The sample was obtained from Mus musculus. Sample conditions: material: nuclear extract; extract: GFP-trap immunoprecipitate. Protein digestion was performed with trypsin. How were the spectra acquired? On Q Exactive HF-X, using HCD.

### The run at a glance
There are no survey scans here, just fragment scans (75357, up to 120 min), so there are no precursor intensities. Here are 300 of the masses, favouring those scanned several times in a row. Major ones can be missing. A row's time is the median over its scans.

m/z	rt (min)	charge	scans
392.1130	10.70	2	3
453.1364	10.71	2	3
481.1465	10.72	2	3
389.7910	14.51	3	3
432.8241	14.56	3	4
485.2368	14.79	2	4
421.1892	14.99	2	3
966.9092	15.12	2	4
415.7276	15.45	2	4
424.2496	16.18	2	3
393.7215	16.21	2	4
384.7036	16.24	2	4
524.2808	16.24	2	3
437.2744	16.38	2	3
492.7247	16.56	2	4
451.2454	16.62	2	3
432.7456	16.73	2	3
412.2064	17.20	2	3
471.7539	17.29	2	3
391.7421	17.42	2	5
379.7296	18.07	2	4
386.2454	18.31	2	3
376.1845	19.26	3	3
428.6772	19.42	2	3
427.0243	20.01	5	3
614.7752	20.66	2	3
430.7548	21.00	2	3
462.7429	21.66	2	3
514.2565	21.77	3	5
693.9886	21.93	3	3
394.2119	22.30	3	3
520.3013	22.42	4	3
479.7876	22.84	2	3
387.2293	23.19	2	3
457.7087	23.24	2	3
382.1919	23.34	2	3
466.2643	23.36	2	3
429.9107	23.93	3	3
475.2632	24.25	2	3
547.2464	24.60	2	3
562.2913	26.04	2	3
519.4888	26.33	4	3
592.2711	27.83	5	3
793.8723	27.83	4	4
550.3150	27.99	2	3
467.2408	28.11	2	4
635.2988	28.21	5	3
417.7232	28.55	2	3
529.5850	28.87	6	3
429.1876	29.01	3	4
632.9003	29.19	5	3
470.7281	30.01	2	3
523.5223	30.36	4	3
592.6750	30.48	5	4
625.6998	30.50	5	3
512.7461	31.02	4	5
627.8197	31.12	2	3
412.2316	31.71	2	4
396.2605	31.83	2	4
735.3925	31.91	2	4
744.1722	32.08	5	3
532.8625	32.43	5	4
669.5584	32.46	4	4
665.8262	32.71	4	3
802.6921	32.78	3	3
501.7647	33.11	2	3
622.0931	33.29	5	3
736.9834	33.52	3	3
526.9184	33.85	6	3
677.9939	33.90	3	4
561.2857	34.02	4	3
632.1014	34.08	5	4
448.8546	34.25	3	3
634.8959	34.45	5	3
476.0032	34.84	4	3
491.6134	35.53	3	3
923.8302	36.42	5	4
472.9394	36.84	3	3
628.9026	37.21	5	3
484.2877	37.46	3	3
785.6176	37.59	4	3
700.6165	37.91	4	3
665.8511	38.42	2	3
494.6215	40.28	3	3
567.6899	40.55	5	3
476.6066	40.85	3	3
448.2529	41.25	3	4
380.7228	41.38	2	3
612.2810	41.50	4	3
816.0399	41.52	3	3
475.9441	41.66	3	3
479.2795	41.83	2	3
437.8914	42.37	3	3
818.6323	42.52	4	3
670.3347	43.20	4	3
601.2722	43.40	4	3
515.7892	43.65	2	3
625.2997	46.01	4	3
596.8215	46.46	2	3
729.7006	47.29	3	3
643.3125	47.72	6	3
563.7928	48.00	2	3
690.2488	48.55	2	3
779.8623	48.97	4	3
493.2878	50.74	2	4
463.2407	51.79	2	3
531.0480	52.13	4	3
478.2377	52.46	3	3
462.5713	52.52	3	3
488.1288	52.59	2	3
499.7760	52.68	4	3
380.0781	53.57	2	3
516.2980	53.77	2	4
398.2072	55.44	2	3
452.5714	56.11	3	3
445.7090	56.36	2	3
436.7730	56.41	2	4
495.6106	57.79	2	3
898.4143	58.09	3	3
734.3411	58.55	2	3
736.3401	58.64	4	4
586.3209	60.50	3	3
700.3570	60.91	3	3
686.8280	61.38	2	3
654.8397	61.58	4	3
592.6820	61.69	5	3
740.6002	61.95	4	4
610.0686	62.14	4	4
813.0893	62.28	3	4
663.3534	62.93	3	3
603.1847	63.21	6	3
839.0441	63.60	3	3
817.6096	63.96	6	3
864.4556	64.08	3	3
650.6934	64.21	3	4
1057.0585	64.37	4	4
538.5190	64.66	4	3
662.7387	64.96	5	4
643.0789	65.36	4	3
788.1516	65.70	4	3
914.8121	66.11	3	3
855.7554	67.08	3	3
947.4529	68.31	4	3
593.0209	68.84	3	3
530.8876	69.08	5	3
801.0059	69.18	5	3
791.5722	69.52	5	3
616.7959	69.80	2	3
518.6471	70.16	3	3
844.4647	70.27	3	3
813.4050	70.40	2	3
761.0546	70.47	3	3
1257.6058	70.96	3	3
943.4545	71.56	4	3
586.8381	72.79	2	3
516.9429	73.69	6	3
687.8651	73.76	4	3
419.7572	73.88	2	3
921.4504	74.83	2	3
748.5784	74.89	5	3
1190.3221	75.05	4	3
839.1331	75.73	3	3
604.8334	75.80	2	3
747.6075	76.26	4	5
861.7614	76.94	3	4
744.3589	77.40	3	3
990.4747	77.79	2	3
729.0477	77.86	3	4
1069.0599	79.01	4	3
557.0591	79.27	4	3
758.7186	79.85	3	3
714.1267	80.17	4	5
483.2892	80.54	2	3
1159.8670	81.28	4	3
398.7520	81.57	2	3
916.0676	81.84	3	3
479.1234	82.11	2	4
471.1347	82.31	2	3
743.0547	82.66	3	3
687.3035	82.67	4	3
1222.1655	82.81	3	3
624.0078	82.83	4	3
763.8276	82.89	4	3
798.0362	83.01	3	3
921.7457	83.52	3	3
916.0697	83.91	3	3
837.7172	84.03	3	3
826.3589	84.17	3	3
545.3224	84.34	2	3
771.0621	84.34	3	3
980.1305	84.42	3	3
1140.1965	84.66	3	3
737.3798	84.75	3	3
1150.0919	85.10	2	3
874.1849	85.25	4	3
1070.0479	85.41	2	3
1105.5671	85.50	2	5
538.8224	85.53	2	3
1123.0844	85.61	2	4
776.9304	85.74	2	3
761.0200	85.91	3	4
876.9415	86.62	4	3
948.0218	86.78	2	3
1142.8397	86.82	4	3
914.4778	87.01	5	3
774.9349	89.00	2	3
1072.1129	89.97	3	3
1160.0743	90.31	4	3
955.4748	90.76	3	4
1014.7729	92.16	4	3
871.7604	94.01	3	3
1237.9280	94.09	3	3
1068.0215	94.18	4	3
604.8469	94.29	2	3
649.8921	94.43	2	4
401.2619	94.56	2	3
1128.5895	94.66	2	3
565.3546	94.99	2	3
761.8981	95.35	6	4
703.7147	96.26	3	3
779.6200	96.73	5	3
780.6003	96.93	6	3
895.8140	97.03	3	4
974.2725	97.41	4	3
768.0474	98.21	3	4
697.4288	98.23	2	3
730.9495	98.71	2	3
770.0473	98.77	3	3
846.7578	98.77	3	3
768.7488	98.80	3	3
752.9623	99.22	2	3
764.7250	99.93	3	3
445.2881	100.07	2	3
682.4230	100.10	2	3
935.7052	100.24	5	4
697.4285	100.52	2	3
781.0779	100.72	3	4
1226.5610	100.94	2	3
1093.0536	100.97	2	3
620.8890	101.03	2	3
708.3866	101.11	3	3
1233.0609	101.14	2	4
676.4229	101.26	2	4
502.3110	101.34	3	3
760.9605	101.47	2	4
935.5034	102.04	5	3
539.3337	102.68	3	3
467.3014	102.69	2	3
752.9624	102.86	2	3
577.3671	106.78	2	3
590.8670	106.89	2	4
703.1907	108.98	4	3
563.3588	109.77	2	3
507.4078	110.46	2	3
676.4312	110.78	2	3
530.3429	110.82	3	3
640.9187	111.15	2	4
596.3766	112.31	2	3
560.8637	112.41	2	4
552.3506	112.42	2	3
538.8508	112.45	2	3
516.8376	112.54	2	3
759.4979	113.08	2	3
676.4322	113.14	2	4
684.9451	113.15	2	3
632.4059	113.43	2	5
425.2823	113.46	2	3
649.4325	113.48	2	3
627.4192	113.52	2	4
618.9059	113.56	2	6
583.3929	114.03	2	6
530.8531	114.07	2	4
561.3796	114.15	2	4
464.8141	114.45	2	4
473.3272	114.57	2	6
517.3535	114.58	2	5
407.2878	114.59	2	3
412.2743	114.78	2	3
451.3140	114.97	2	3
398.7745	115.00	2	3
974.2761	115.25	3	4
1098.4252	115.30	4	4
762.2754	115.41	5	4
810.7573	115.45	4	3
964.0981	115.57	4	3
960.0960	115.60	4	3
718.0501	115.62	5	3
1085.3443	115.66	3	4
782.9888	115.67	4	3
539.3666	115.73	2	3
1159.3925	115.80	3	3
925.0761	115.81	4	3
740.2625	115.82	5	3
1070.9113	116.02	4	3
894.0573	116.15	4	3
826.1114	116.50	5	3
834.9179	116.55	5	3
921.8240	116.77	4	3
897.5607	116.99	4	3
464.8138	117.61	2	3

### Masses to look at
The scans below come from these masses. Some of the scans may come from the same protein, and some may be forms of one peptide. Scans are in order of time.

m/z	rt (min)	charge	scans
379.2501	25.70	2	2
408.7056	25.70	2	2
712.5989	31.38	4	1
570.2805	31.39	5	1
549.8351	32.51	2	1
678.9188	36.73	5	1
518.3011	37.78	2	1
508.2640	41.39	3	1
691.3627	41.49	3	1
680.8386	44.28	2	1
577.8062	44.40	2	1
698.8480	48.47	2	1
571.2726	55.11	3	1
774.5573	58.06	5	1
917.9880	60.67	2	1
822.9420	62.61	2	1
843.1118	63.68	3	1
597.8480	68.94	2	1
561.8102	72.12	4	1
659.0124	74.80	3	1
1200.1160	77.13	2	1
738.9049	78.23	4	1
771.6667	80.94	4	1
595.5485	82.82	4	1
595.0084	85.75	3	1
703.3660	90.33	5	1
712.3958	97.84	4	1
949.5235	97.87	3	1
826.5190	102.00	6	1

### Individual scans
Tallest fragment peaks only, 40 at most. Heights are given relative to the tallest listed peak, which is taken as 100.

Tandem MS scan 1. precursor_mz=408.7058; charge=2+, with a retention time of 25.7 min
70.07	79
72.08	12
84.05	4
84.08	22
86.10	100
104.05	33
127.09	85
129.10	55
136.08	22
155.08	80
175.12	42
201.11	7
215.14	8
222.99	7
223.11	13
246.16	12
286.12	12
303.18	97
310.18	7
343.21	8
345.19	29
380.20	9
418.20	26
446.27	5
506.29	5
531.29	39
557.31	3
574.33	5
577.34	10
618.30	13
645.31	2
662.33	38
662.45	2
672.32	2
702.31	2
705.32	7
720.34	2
Fragment annotation: 70.07 (Imm-P), 84.05 (Imm-Q-NH3), 86.10 (Imm-L/I), 104.05 (Imm-M), 127.09 (a2), 155.08 (b2), 175.12 (y1), 286.12 (b3), 303.18 (y2), 380.20 (y6²⁺), 418.20 (y3), 531.29 (y4), 645.31 (y5-NH3), 662.33 (y5)
Top candidate: GPMLDQR
Posterior probability: 0.50
Other possibilities: GPMIDQR - 0.50
Source protein: Cleavage stimulation factor subunit 2 (Cstf2, Q8BIQ5) (or a close relative)

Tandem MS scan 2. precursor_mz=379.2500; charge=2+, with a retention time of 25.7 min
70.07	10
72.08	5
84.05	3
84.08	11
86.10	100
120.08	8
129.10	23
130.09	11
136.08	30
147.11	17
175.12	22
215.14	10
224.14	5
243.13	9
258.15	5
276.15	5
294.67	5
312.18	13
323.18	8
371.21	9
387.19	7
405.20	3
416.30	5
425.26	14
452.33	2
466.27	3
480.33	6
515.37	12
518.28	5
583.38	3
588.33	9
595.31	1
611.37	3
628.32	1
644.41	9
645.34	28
Fragment annotation: no assignments
Top candidate: unidentified

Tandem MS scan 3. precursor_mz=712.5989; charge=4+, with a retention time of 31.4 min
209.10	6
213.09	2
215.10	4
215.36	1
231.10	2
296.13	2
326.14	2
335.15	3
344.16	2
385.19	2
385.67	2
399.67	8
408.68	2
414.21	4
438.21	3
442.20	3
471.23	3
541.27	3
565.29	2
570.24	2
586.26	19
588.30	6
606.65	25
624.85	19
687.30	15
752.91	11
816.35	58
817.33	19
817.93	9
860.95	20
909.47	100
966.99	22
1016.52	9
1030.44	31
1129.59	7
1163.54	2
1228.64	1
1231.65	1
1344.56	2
Fragment annotation: 213.09 (int DP), 215.10 (int VD), 231.10 (int TE), 335.15 (b7-H2O²⁺), 344.16 (b7²⁺), 399.67 (b8-H2O²⁺), 408.68 (b8²⁺), 414.21 (b4), 471.23 (b5), 586.26 (b6), 606.65 (y15³⁺), 624.85 (y10²⁺), 687.30 (b7), 752.91 (y12²⁺), 816.35 (b8), 860.95 (y14²⁺), 909.47 (y15²⁺), 966.99 (y16²⁺), 1016.52 (y17²⁺), 1030.44 (b10), 1231.65 (y10-NH3)
Top candidate: REGAGDTEVDPSEQQPQQHNLSLRR
Posterior probability: 0.90
Other possibilities: none
Source protein: Death-inducer obliterator 1 (Dido1, Q8C9B9)

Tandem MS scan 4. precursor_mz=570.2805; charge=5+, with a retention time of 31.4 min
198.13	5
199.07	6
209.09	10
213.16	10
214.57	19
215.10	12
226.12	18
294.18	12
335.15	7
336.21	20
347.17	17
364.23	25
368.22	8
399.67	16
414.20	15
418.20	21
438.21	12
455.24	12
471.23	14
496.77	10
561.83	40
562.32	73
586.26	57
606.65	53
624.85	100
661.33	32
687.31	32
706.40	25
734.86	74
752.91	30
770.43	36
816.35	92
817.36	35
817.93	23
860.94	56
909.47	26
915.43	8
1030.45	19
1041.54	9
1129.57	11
The same neutral mass as scan 3, in a different charge state and at about the same time. The peaks in common include scan 3's b7, b8, b10, y10²⁺, y12²⁺, y14²⁺, y15²⁺ and y15³⁺.
Fragment annotation: 198.13 (int QP-CO), 215.10 (int VD), 226.12 (int QP), 335.15 (b7-H2O²⁺), 399.67 (b8-H2O²⁺), 471.23 (b5), 586.26 (b6), 606.65 (y15³⁺), 624.85 (y10²⁺), 687.31 (b7), 752.91 (y12²⁺), 816.35 (b8), 860.94 (y14²⁺), 909.47 (y15²⁺), 1030.45 (b10)
Top candidate: REGAGDTEVDPSEQQPQQHNLSLRR
Posterior probability: 0.90
Other possibilities: none
Source protein: Death-inducer obliterator 1 (Dido1, Q8C9B9)

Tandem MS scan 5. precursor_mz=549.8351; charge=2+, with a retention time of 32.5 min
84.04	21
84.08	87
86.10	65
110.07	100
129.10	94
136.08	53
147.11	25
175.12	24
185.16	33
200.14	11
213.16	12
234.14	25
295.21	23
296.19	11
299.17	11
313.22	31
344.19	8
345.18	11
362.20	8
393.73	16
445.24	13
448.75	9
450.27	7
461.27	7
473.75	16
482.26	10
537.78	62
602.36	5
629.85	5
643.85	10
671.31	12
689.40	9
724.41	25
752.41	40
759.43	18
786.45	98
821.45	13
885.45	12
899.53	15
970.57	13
Fragment annotation: 84.08 (Imm-K-NH3), 86.10 (Imm-L/I), 175.12 (y1), 200.14 (b2), 295.21 (b3-H2O), 296.19 (b3-NH3), 313.22 (b3), 393.73 (y8²⁺), 450.27 (y9²⁺), 602.36 (y6), 689.40 (y7), 786.45 (y8), 899.53 (y9), 970.57 (y10)
Top candidate: KALPSASLVGR
Posterior probability: 0.99
Other possibilities: none
Source protein: Death-inducer obliterator 1 (Dido1, Q8C9B9)
Likely co-fragmented peptide: RVLGYYHGQIVQSK (3+), giving 147.11 (y1), 234.14 (y2), 362.20 (y3), 461.27 (y4), 752.41 (b6), 759.43 (y7)

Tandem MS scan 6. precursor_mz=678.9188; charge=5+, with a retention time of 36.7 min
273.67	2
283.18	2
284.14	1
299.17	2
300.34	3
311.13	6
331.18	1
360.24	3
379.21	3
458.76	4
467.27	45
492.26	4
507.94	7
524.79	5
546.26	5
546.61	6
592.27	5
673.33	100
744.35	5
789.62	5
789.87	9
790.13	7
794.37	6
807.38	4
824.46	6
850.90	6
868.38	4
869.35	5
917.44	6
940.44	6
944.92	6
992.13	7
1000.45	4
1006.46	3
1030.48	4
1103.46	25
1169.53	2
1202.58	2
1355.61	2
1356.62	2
Fragment annotation: no assignments
Top candidate: no reliable match

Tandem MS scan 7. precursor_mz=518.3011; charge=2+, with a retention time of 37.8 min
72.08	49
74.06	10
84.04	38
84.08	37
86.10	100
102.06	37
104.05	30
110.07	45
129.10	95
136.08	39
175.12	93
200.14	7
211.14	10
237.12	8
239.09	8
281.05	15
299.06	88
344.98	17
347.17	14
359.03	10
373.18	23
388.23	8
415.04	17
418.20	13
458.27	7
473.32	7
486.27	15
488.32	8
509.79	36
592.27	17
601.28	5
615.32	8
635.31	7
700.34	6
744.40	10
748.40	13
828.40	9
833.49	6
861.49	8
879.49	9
Fragment annotation: 72.08 (Imm-V), 84.04 (Imm-E-H2O), 86.10 (Imm-L/I), 102.06 (Imm-E), 136.08 (Imm-Y), 175.12 (y1), 488.32 (y4), 509.79 (p-NH3²⁺), 635.31 (b5), 748.40 (b6), 833.49 (a7), 861.49 (b7), 879.49 (y7)
Top candidate: RYVESLLR
Posterior probability: 0.95
Other possibilities: none
Source protein: E3 ubiquitin-protein ligase RNF213 (Rnf213, E9Q555)

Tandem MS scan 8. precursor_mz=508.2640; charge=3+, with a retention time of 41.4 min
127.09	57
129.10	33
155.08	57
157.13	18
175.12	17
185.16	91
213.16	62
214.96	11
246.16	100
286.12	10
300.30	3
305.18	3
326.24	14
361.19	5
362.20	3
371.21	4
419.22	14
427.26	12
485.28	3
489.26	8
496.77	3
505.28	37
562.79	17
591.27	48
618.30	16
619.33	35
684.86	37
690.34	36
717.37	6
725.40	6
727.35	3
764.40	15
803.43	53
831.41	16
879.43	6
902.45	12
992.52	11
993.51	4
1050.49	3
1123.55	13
Fragment annotation: 127.09 (a2), 155.08 (b2), 175.12 (y1), 246.16 (y2), 286.12 (b3), 489.26 (y13³⁺), 496.77 (y9-NH3²⁺), 505.28 (y9²⁺), 562.79 (y10²⁺), 619.33 (y11²⁺), 684.86 (y12²⁺), 725.40 (y7), 992.52 (y9-NH3)
Top candidate: GPMLDQRGPPLDAR
Posterior probability: 0.99
Other possibilities: none
Source protein: Cleavage stimulation factor subunit 2 (Cstf2, Q8BIQ5)

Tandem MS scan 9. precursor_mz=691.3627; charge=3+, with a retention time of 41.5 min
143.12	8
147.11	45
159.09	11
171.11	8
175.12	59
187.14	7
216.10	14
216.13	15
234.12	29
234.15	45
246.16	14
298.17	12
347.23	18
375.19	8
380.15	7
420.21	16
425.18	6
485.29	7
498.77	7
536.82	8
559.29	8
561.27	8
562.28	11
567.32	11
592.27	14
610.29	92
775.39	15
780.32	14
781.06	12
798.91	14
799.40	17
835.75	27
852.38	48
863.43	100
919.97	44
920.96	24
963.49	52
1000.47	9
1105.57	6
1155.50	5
Fragment annotation: 147.11 (y1), 216.10 (b2), 216.13 (y2-H2O), 234.15 (y2), 347.23 (y3), 485.29 (b4), 798.91 (b13²⁺), 799.40 (b13²⁺+i), 863.43 (b14²⁺), 919.97 (b15²⁺), 963.49 (b16²⁺), 1000.47 (b8)
Top candidate: QSRLEQEEQQRLAELSK
Posterior probability: 0.90
Other possibilities: none
Source protein: Mitochondrial import inner membrane translocase subunit TIM50 (Timm50, Q9D880)

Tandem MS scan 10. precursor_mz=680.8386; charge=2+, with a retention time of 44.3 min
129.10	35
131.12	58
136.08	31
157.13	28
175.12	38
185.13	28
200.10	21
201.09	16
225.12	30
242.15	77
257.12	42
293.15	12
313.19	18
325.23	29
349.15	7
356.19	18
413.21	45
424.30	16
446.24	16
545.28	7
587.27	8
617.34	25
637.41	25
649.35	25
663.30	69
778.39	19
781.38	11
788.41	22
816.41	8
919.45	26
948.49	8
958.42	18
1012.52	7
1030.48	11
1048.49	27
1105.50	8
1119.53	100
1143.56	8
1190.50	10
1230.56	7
Fragment annotation: 200.10 (y2-H2O), 201.09 (y2-NH3), 225.12 (b2-NH3), 242.15 (b2), 313.19 (b3), 349.15 (y3), 545.28 (y5), 788.41 (y7), 816.41 (b7), 919.45 (y8), 1012.52 (b9), 1030.48 (y9-H2O), 1048.49 (y9), 1119.53 (y10), 1143.56 (b10), 1230.56 (y11-NH3)
Top candidate: LQAEMSRPVMQA
Posterior probability: 0.99
Other possibilities: none
Source protein: Nitric oxide synthase-interacting protein (Nosip, Q9D6T0)
Likely co-fragmented peptide: NMGPRPGAPSQGLFGQPSSR (3+), giving 175.12 (y1), 446.24 (y4), 778.39 (y7), 781.38 (b8), 948.49 (y9)

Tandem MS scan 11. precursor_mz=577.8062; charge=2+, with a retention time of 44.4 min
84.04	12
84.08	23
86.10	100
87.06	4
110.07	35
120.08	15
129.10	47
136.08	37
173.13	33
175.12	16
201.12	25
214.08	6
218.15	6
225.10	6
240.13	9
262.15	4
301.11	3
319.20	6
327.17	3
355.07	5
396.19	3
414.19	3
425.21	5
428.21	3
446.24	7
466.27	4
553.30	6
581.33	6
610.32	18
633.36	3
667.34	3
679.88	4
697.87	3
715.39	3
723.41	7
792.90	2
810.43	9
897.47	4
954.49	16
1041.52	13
Fragment annotation: 84.08 (Imm-K-NH3), 86.10 (Imm-L/I), 120.08 (Imm-F), 129.10 (y1-H2O), 173.13 (a2), 201.12 (b2), 218.15 (y2), 240.13 (b3-H2O), 319.20 (y3), 327.17 (b4-H2O), 466.27 (y4), 553.30 (y5), 610.32 (y6), 723.41 (y7), 810.43 (y8), 897.47 (y9), 954.49 (y10), 1041.52 (y11)
Top candidate: LSGSSLGSFTAK
Posterior probability: 0.99
Other possibilities: none
Source protein: E3 ubiquitin-protein ligase RNF213 (Rnf213, E9Q555)

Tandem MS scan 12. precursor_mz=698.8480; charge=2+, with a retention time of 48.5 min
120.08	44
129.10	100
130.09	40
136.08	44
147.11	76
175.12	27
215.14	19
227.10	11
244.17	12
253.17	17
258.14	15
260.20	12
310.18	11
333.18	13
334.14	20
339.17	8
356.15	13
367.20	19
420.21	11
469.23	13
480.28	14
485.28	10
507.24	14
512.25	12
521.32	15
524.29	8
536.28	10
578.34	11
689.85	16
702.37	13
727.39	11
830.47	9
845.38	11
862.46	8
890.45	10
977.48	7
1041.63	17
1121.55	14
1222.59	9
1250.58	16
Fragment annotation: 120.08 (Imm-F), 129.10 (y1-H2O), 130.09 (y1-NH3), 136.08 (Imm-Y), 147.11 (y1), 253.17 (b2-NH3), 258.14 (y2-H2O), 333.18 (y3), 420.21 (y4), 507.24 (y5), 689.85 (p-H2O²⁺), 727.39 (b5), 862.46 (a6), 890.45 (b6), 977.48 (b7), 1121.55 (b9), 1222.59 (a10), 1250.58 (b10)
Top candidate: LRYFFYSSGEK
Posterior probability: 0.99
Other possibilities: none
Source protein: Glycogen synthase kinase-3 beta (Gsk3b, Q9WV60) (or a close relative)

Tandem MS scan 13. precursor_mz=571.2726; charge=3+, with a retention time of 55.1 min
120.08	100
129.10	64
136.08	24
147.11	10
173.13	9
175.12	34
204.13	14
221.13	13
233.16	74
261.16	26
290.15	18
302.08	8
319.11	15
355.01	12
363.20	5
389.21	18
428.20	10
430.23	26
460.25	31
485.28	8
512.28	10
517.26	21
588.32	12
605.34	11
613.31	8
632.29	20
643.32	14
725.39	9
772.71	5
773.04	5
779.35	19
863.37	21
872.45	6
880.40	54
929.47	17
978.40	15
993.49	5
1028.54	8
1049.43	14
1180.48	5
Fragment annotation: 120.08 (Imm-F), 136.08 (Imm-Y), 175.12 (y1), 363.20 (y6²⁺), 588.32 (y5), 725.39 (y6), 872.45 (y7), 929.47 (y8), 1028.54 (y9)
Top candidate: MGSGTSYVGFHGGLWR
Posterior probability: 0.90
Other possibilities: none
Source protein: E3 ubiquitin-protein ligase RNF213 (Rnf213, E9Q555)

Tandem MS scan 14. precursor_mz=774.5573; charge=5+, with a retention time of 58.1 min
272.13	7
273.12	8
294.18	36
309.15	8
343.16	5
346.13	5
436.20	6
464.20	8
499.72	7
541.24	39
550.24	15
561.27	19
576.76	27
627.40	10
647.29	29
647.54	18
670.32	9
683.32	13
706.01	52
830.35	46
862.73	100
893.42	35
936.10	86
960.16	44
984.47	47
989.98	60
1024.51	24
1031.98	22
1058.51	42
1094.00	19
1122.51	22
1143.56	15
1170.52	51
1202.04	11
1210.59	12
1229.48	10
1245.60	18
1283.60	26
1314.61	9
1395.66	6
Fragment annotation: 343.16 (int PSSA), 464.20 (b8²⁺), 499.72 (b9²⁺), 541.24 (b10-H2O²⁺), 550.24 (b10²⁺), 576.76 (b11-H2O²⁺), 830.35 (b7), 862.73 (y25³⁺), 1024.51 (y9), 1094.00 (y20²⁺), 1122.51 (y21²⁺), 1170.52 (b11), 1210.59 (y10), 1283.60 (b12), 1395.66 (y12)
Top candidate: DRWDEAGPATALPSSAGPGQGHEADGQWATSEFREGK
Posterior probability: 0.90
Other possibilities: none
Source protein: Death-inducer obliterator 1 (Dido1, Q8C9B9)

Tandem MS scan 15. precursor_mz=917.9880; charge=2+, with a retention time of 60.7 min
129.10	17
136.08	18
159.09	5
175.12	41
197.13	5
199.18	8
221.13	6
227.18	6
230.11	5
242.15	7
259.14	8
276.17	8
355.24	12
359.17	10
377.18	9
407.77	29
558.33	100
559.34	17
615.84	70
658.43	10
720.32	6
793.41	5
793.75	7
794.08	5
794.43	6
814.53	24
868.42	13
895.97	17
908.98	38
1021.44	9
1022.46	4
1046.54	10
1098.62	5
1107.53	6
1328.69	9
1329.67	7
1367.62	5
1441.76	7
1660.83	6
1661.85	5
Fragment annotation: 175.12 (y1), 199.18 (int LI-CO), 221.13 (a2), 227.18 (int LI), 230.11 (int TQ), 242.15 (int QL), 259.14 (y2-NH3), 276.17 (y2), 359.17 (b3-H2O), 377.18 (b3), 558.33 (y10²⁺), 615.84 (y11²⁺), 658.43 (y6), 720.32 (b6), 814.53 (y7), 908.98 (p-H2O²⁺), 1021.44 (b9), 1098.62 (y10-NH3), 1441.76 (y13-NH3)
Top candidate: FTQLDDSVDRVGLITR
Posterior probability: 0.90
Other possibilities: none
Source protein: Nitric oxide synthase-interacting protein (Nosip, Q9D6T0)

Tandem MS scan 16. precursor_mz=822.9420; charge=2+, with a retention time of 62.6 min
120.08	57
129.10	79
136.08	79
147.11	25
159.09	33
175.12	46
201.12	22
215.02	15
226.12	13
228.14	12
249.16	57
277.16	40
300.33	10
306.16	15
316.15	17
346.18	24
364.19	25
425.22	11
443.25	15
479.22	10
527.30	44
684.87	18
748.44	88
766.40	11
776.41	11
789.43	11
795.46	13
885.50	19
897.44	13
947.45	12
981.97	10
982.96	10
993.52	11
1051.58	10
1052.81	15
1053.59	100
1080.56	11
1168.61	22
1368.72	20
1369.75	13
Fragment annotation: 136.08 (Imm-Y), 175.12 (y1), 201.12 (int SL), 249.16 (a2), 277.16 (b2), 306.16 (int PAH), 316.15 (int SLD), 346.18 (b3-H2O), 364.19 (b3), 425.22 (y3), 443.25 (y7²⁺), 479.22 (int YSLD), 527.30 (y9²⁺), 684.87 (y12²⁺), 748.44 (y6), 766.40 (y13²⁺), 885.50 (y7), 897.44 (b8), 1053.59 (y9), 1168.61 (y10), 1368.72 (y12)
Top candidate: LYSLDPAHPLLYSR
Posterior probability: 0.99
Other possibilities: none
Source protein: Fibrosin (Fbrs, A0A1N9PTV1)

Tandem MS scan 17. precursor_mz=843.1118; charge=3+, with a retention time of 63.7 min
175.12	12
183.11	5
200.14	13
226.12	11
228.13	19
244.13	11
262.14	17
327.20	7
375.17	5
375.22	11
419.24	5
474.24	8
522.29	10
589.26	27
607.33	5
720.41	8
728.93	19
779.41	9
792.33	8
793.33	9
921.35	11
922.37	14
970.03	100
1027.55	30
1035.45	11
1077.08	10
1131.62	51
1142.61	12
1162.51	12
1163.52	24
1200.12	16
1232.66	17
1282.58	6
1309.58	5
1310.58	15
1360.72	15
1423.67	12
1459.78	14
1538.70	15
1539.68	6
Fragment annotation: 175.12 (y1), 226.12 (b2-H2O), 244.13 (b2), 375.17 (b3), 474.24 (b4), 589.26 (b5), 720.41 (y12-NH3²⁺), 728.93 (y12²⁺), 970.03 (y17²⁺), 1027.55 (y18²⁺), 1077.08 (y19²⁺), 1142.61 (y20²⁺), 1200.12 (y21²⁺)
Top candidate: KDMVDPVNGDTLTERDIIVLQR
Posterior probability: 0.90
Other possibilities: none
Source protein: Nitric oxide synthase-interacting protein (Nosip, Q9D6T0)

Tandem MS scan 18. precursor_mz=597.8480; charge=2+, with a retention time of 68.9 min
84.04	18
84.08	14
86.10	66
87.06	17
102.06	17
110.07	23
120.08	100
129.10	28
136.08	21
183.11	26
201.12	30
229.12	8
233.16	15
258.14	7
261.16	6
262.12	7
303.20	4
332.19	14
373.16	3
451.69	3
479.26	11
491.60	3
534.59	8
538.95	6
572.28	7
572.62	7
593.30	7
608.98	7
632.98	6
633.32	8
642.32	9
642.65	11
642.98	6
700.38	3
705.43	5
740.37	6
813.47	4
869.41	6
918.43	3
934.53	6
Fragment annotation: 84.04 (Imm-Q-NH3), 84.08 (Imm-K-NH3), 86.10 (Imm-L/I), 120.08 (Imm-F), 129.10 (y1-H2O), 233.16 (a2), 261.16 (b2), 303.20 (y3), 705.43 (y7), 934.53 (y9)
Top candidate: LFTQVFGVGVK
Posterior probability: 0.90
Other possibilities: none
Source protein: DNA-directed DNA/RNA polymerase mu (Polm, Q9JIW4)

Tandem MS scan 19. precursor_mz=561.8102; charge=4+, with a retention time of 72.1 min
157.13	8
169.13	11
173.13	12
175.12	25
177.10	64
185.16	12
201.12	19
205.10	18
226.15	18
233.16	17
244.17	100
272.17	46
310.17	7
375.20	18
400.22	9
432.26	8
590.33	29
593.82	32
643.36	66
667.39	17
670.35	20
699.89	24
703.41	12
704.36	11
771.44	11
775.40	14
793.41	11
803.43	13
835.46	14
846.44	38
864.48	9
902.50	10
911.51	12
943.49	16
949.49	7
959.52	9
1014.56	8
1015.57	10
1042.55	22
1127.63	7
Fragment annotation: 177.10 (a2), 205.10 (b2), 226.15 (y2-H2O), 244.17 (y2), 310.17 (y5²⁺), 375.20 (y3), 400.22 (int KEAA), 593.82 (y10²⁺), 643.36 (y11²⁺), 699.89 (b13²⁺), 704.36 (b6), 775.40 (b7), 835.46 (y15²⁺), 846.44 (b8), 959.52 (b9)
Top candidate: GFLEKEAAIVSRPLNPFMPK
Posterior probability: 0.99
Other possibilities: none
Source protein: Nitric oxide synthase-interacting protein (Nosip, Q9D6T0)

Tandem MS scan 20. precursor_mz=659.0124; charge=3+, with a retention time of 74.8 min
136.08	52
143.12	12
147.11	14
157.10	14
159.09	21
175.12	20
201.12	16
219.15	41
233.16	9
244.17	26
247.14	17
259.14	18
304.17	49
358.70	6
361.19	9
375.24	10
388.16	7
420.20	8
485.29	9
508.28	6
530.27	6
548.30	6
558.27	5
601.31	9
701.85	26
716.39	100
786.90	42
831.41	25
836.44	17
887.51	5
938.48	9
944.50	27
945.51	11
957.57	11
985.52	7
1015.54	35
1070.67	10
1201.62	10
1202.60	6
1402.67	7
Fragment annotation: 157.10 (b2), 159.09 (Imm-W), 175.12 (y1), 201.12 (int IS), 219.15 (int FV-CO), 247.14 (int FV), 304.17 (b3), 358.70 (y6²⁺), 361.19 (int GFVG), 388.16 (int SNW), 420.20 (y3), 508.28 (y9²⁺), 548.30 (y4), 601.31 (y10²⁺), 701.85 (y12²⁺), 716.39 (y6), 786.90 (y14²⁺), 831.41 (y7), 836.44 (y15²⁺), 938.48 (y17²⁺), 944.50 (y8), 1015.54 (y9), 1201.62 (y10)
Top candidate: VGFVGISNWALDPAKMNR
Posterior probability: 0.99
Other possibilities: none
Source protein: E3 ubiquitin-protein ligase RNF213 (Rnf213, E9Q555)

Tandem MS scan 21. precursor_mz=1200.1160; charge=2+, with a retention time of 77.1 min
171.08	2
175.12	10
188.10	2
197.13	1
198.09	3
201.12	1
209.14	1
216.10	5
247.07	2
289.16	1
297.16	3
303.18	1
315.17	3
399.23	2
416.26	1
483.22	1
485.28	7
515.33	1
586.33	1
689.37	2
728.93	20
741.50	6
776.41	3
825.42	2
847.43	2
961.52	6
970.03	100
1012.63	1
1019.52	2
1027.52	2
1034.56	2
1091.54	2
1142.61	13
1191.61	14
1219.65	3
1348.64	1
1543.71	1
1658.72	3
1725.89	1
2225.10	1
Relative to scan 17, the neutral mass is about 128.10 Da lighter. Recurring here: scan 17's y1, y12²⁺, y17²⁺ and y20²⁺. Moved by the same mass: that scan's b3 to 247.07 (b2 here).
Fragment annotation: 175.12 (y1), 197.13 (int PV), 247.07 (b2), 303.18 (y2), 399.23 (y3-NH3), 416.26 (y3), 483.22 (int PVNGD), 515.33 (y4), 728.93 (y12²⁺), 741.50 (y6), 961.52 (y17-NH3²⁺), 970.03 (y17²⁺), 1012.63 (y8), 1142.61 (y20²⁺), 1191.61 (p-NH3²⁺), 1543.71 (b14), 1658.72 (b15), 1725.89 (y15-NH3), 2225.10 (b20)
Top candidate: DMVDPVNGDTLTERDIIVLQR
Posterior probability: 0.99
Other possibilities: none
Source protein: Nitric oxide synthase-interacting protein (Nosip, Q9D6T0)

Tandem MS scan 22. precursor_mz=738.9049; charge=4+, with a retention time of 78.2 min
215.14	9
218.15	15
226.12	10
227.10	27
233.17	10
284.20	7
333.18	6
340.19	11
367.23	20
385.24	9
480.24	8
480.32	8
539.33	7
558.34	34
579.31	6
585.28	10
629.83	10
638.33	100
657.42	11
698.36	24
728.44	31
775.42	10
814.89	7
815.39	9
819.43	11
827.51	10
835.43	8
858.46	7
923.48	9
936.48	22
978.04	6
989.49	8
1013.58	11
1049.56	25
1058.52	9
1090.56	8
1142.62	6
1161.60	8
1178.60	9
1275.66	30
Fragment annotation: 284.20 (b3), 367.23 (b4-H2O), 385.24 (b4), 480.24 (int PSPTP), 480.32 (b5-H2O), 558.34 (y5), 657.42 (y6), 728.44 (y7), 827.51 (y8), 1013.58 (y10), 1142.62 (y11)
Top candidate: GLLTLPSPTPHLQMPNLEDAVAVPSKAR
Posterior probability: 0.90
Other possibilities: none
Source protein: Chromatin assembly factor 1 subunit A (Chaf1a, Q9QWF0)

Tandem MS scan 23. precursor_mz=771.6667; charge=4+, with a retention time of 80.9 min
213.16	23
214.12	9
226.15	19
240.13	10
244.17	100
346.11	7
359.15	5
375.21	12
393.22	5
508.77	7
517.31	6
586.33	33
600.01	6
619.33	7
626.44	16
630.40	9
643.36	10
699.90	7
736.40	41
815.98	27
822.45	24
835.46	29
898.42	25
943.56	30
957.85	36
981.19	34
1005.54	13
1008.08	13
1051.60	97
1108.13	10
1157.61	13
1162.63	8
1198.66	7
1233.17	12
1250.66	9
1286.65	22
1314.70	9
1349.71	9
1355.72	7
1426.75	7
Against scan 19, this peptide measures about 839.43 Da heavier. Shared peaks include scan 19's y2, y3, y11²⁺ and y15²⁺.
Fragment annotation: 214.12 (b3), 226.15 (y2-H2O), 244.17 (y2), 375.21 (y3), 600.01 (y16³⁺), 619.33 (y5), 643.36 (y11²⁺), 699.90 (y12²⁺), 822.45 (b23³⁺), 835.46 (y15²⁺), 981.19 (y26³⁺), 1157.61 (b11), 1233.17 (b23²⁺), 1286.65 (b12)
Top candidate: AAAQDQVRGFLEKEAAIVSRPLNPFMPK
Posterior probability: 0.90
Other possibilities: none
Source protein: Nitric oxide synthase-interacting protein (Nosip, Q9D6T0)

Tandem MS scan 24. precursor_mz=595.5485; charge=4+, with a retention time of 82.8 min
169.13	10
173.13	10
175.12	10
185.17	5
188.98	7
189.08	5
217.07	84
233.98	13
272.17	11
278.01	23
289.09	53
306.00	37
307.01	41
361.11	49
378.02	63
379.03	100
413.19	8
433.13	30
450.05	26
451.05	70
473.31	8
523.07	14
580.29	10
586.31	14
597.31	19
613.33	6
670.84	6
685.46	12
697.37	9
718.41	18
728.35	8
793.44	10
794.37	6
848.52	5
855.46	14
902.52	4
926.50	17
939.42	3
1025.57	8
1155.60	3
Fragment annotation: 175.12 (y1), 272.17 (y2), 413.19 (b3), 580.29 (b5-NH3), 597.31 (b5), 613.33 (y10²⁺), 670.84 (y11²⁺), 718.41 (y5), 728.35 (y12²⁺), 793.44 (b7), 855.46 (y6), 926.50 (y7), 1025.57 (y8)
Top candidate: QFHLAPVMDDAEVAHWFLPR
Posterior probability: 0.99
Other possibilities: none
Source protein: Glycylpeptide N-tetradecanoyltransferase 2 (Nmt2, O70311)

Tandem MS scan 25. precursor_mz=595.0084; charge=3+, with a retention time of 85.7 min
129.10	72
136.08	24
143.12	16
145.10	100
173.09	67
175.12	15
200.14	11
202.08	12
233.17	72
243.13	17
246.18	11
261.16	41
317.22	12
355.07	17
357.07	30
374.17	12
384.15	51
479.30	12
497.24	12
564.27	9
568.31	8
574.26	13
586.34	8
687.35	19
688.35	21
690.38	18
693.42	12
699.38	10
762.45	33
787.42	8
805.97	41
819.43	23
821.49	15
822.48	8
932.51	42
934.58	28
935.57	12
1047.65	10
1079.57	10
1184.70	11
Fragment annotation: 129.10 (y1-H2O), 145.10 (a2), 173.09 (b2), 479.30 (y4), 693.42 (y6), 762.45 (y13²⁺), 805.97 (y14²⁺), 821.49 (y7), 934.58 (y8), 1047.65 (y9), 1184.70 (y10)
Top candidate: TASPLEHILQTLFGKK
Posterior probability: 0.99
Other possibilities: none
Source protein: Death-inducer obliterator 1 (Dido1, Q8C9B9)

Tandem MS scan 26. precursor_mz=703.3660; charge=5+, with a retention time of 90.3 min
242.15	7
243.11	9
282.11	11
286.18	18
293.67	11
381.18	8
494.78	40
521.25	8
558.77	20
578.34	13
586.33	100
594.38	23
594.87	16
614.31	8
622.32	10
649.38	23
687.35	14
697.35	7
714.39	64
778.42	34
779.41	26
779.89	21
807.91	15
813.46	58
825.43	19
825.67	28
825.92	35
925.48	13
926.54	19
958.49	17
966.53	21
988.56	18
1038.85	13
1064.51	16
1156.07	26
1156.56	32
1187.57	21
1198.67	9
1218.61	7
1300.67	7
Fragment annotation: 286.18 (b3), 494.78 (y8²⁺), 578.34 (y4), 649.38 (y5), 778.42 (y6), 988.56 (y8), 1038.85 (y26³⁺), 1218.61 (y10)
Top candidate: TIALNQVEDVRTVLEHYALEDDPLEAFKQR
Posterior probability: 0.60
Other possibilities: something unlisted - 0.40
Source protein: Mitochondrial import inner membrane translocase subunit TIM50 (Timm50, Q9D880), if the peptide is right

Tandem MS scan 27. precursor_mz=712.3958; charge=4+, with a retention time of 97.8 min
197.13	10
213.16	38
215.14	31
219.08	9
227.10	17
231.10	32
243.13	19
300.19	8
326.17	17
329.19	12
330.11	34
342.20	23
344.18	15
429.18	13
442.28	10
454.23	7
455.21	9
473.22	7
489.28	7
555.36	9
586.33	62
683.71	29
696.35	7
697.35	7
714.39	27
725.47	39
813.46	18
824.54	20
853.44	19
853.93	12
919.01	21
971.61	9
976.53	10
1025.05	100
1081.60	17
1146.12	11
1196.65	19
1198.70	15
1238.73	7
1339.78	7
Fragment annotation: 213.16 (b2), 326.17 (int LPD), 342.20 (b3), 344.18 (int EIT), 455.21 (int ELPD), 473.22 (int EITE), 683.71 (y18³⁺), 919.01 (y16²⁺), 976.53 (y17²⁺), 1025.05 (y18²⁺), 1081.60 (y19²⁺), 1146.12 (y20²⁺), 1196.65 (y21²⁺)
Top candidate: VLEITELPDGITRVEAEKLFGELFK
Posterior probability: 0.90
Other possibilities: none
Source protein: R3H domain containing 1 (R3hdm1, E9Q9Q2)

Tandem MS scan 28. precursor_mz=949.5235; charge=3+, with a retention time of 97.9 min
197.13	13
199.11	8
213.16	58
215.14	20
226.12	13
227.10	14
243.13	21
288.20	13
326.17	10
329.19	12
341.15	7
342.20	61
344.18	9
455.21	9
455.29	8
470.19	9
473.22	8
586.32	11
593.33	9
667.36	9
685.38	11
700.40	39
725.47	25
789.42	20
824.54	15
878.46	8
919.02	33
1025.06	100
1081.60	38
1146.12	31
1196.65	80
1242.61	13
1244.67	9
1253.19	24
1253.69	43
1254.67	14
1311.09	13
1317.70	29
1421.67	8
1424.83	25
The same neutral mass as scan 27, in a different charge state and at about the same time. Shared peaks include scan 27's b2, b3, y16²⁺, y18²⁺, y19²⁺, y20²⁺ and y21²⁺.
Fragment annotation: 197.13 (int IT-H2O), 213.16 (b2), 215.14 (int IT), 243.13 (int LE), 326.17 (int LPD), 342.20 (b3), 344.18 (int EIT), 455.21 (int ELPD), 455.29 (b4), 473.22 (int EITE), 593.33 (y5), 667.36 (b6-H2O), 685.38 (b6), 919.02 (y16²⁺), 1025.06 (y18²⁺), 1081.60 (y19²⁺), 1146.12 (y20²⁺), 1196.65 (y21²⁺), 1244.67 (y22-NH3²⁺), 1253.19 (y22²⁺), 1253.69 (y22²⁺+i), 1317.70 (y23²⁺)
Top candidate: VLEITELPDGITRVEAEKLFGELFK
Posterior probability: 0.90
Other possibilities: none
Source protein: R3H domain containing 1 (R3hdm1, E9Q9Q2)
Likely co-fragmented peptide: VSDKVM(ox)IPQDEYPEINFVGLLIGPR (3+), giving 329.19 (y3), 725.47 (y7), 789.42 (b7), 824.54 (y8), 1421.67 (b12), 1424.83 (y13)

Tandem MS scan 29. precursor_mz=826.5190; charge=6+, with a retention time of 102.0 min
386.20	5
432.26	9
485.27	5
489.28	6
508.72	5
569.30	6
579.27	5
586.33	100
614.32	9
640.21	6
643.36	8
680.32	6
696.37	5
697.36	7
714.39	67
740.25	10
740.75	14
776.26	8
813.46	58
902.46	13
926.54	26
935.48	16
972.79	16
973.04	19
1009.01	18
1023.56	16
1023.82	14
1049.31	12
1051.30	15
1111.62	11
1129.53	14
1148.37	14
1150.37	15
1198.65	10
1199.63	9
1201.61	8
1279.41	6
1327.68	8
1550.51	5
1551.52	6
Fragment annotation: no assignments
Top candidate: unidentified

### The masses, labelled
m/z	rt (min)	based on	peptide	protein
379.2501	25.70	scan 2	unknown	-
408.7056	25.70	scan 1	GPMLDQR (I or L uncertain)	Cstf2 (or a close relative)
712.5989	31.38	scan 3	REGAGDTEVDPSEQQPQQHNLSLRR	Dido1
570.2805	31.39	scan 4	REGAGDTEVDPSEQQPQQHNLSLRR	Dido1
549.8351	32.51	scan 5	KALPSASLVGR	Dido1
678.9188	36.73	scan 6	unknown	-
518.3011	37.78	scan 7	RYVESLLR	Rnf213
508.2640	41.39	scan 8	GPMLDQRGPPLDAR	Cstf2
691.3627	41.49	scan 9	QSRLEQEEQQRLAELSK	Timm50
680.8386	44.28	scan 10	LQAEMSRPVMQA	Nosip
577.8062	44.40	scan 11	LSGSSLGSFTAK	Rnf213
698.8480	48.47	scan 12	LRYFFYSSGEK	Gsk3b (or a close relative)
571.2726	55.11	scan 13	MGSGTSYVGFHGGLWR	Rnf213
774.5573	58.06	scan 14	DRWDEAGPATALPSSAGPGQGHEADGQWATSEFREGK	Dido1
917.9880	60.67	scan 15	FTQLDDSVDRVGLITR	Nosip
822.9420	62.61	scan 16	LYSLDPAHPLLYSR	Fbrs
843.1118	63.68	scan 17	KDMVDPVNGDTLTERDIIVLQR	Nosip
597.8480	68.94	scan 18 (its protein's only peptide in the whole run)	LFTQVFGVGVK	Polm (rests on one peptide)
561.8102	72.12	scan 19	GFLEKEAAIVSRPLNPFMPK	Nosip
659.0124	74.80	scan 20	VGFVGISNWALDPAKMNR	Rnf213
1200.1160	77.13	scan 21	DMVDPVNGDTLTERDIIVLQR	Nosip
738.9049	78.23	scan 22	GLLTLPSPTPHLQMPNLEDAVAVPSKAR	Chaf1a
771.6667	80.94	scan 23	AAAQDQVRGFLEKEAAIVSRPLNPFMPK	Nosip
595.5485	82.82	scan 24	QFHLAPVMDDAEVAHWFLPR	Nmt2
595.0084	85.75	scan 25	TASPLEHILQTLFGKK	Dido1
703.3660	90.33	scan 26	TIALNQVEDVRTVLEHYALEDDPLEAFKQR (uncertain)	Timm50, if the peptide is right
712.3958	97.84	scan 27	VLEITELPDGITRVEAEKLFGELFK	R3hdm1
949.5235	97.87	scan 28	VLEITELPDGITRVEAEKLFGELFK	R3hdm1
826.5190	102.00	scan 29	unknown	-

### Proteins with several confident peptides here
- Scans 1 and 8: 2 peptides of Cleavage stimulation factor subunit 2 (Cstf2, Q8BIQ5). These scans cover residues 392-405 of its 580 residues. 1 of the peptides could also come from a close relative.
- Scans 3, 4, 5, 14 and 25: 4 peptides of Death-inducer obliterator 1 (Dido1, Q8C9B9). These scans cover residues 37-61, 549-559, 1305-1320 and 2050-2086 of its 2256 residues.
- Scans 7, 11, 13 and 20: 4 peptides of E3 ubiquitin-protein ligase RNF213 (Rnf213, E9Q555). These scans cover residues 1132-1139, 2840-2857, 3229-3240 and 3382-3397 of its 5148 residues.
- Scans 10, 15, 17, 19, 21 and 23: 6 peptides of Nitric oxide synthase-interacting protein (Nosip, Q9D6T0). These scans cover residues 105-132, 202-217, 257-278 and 290-301 of its 301 residues.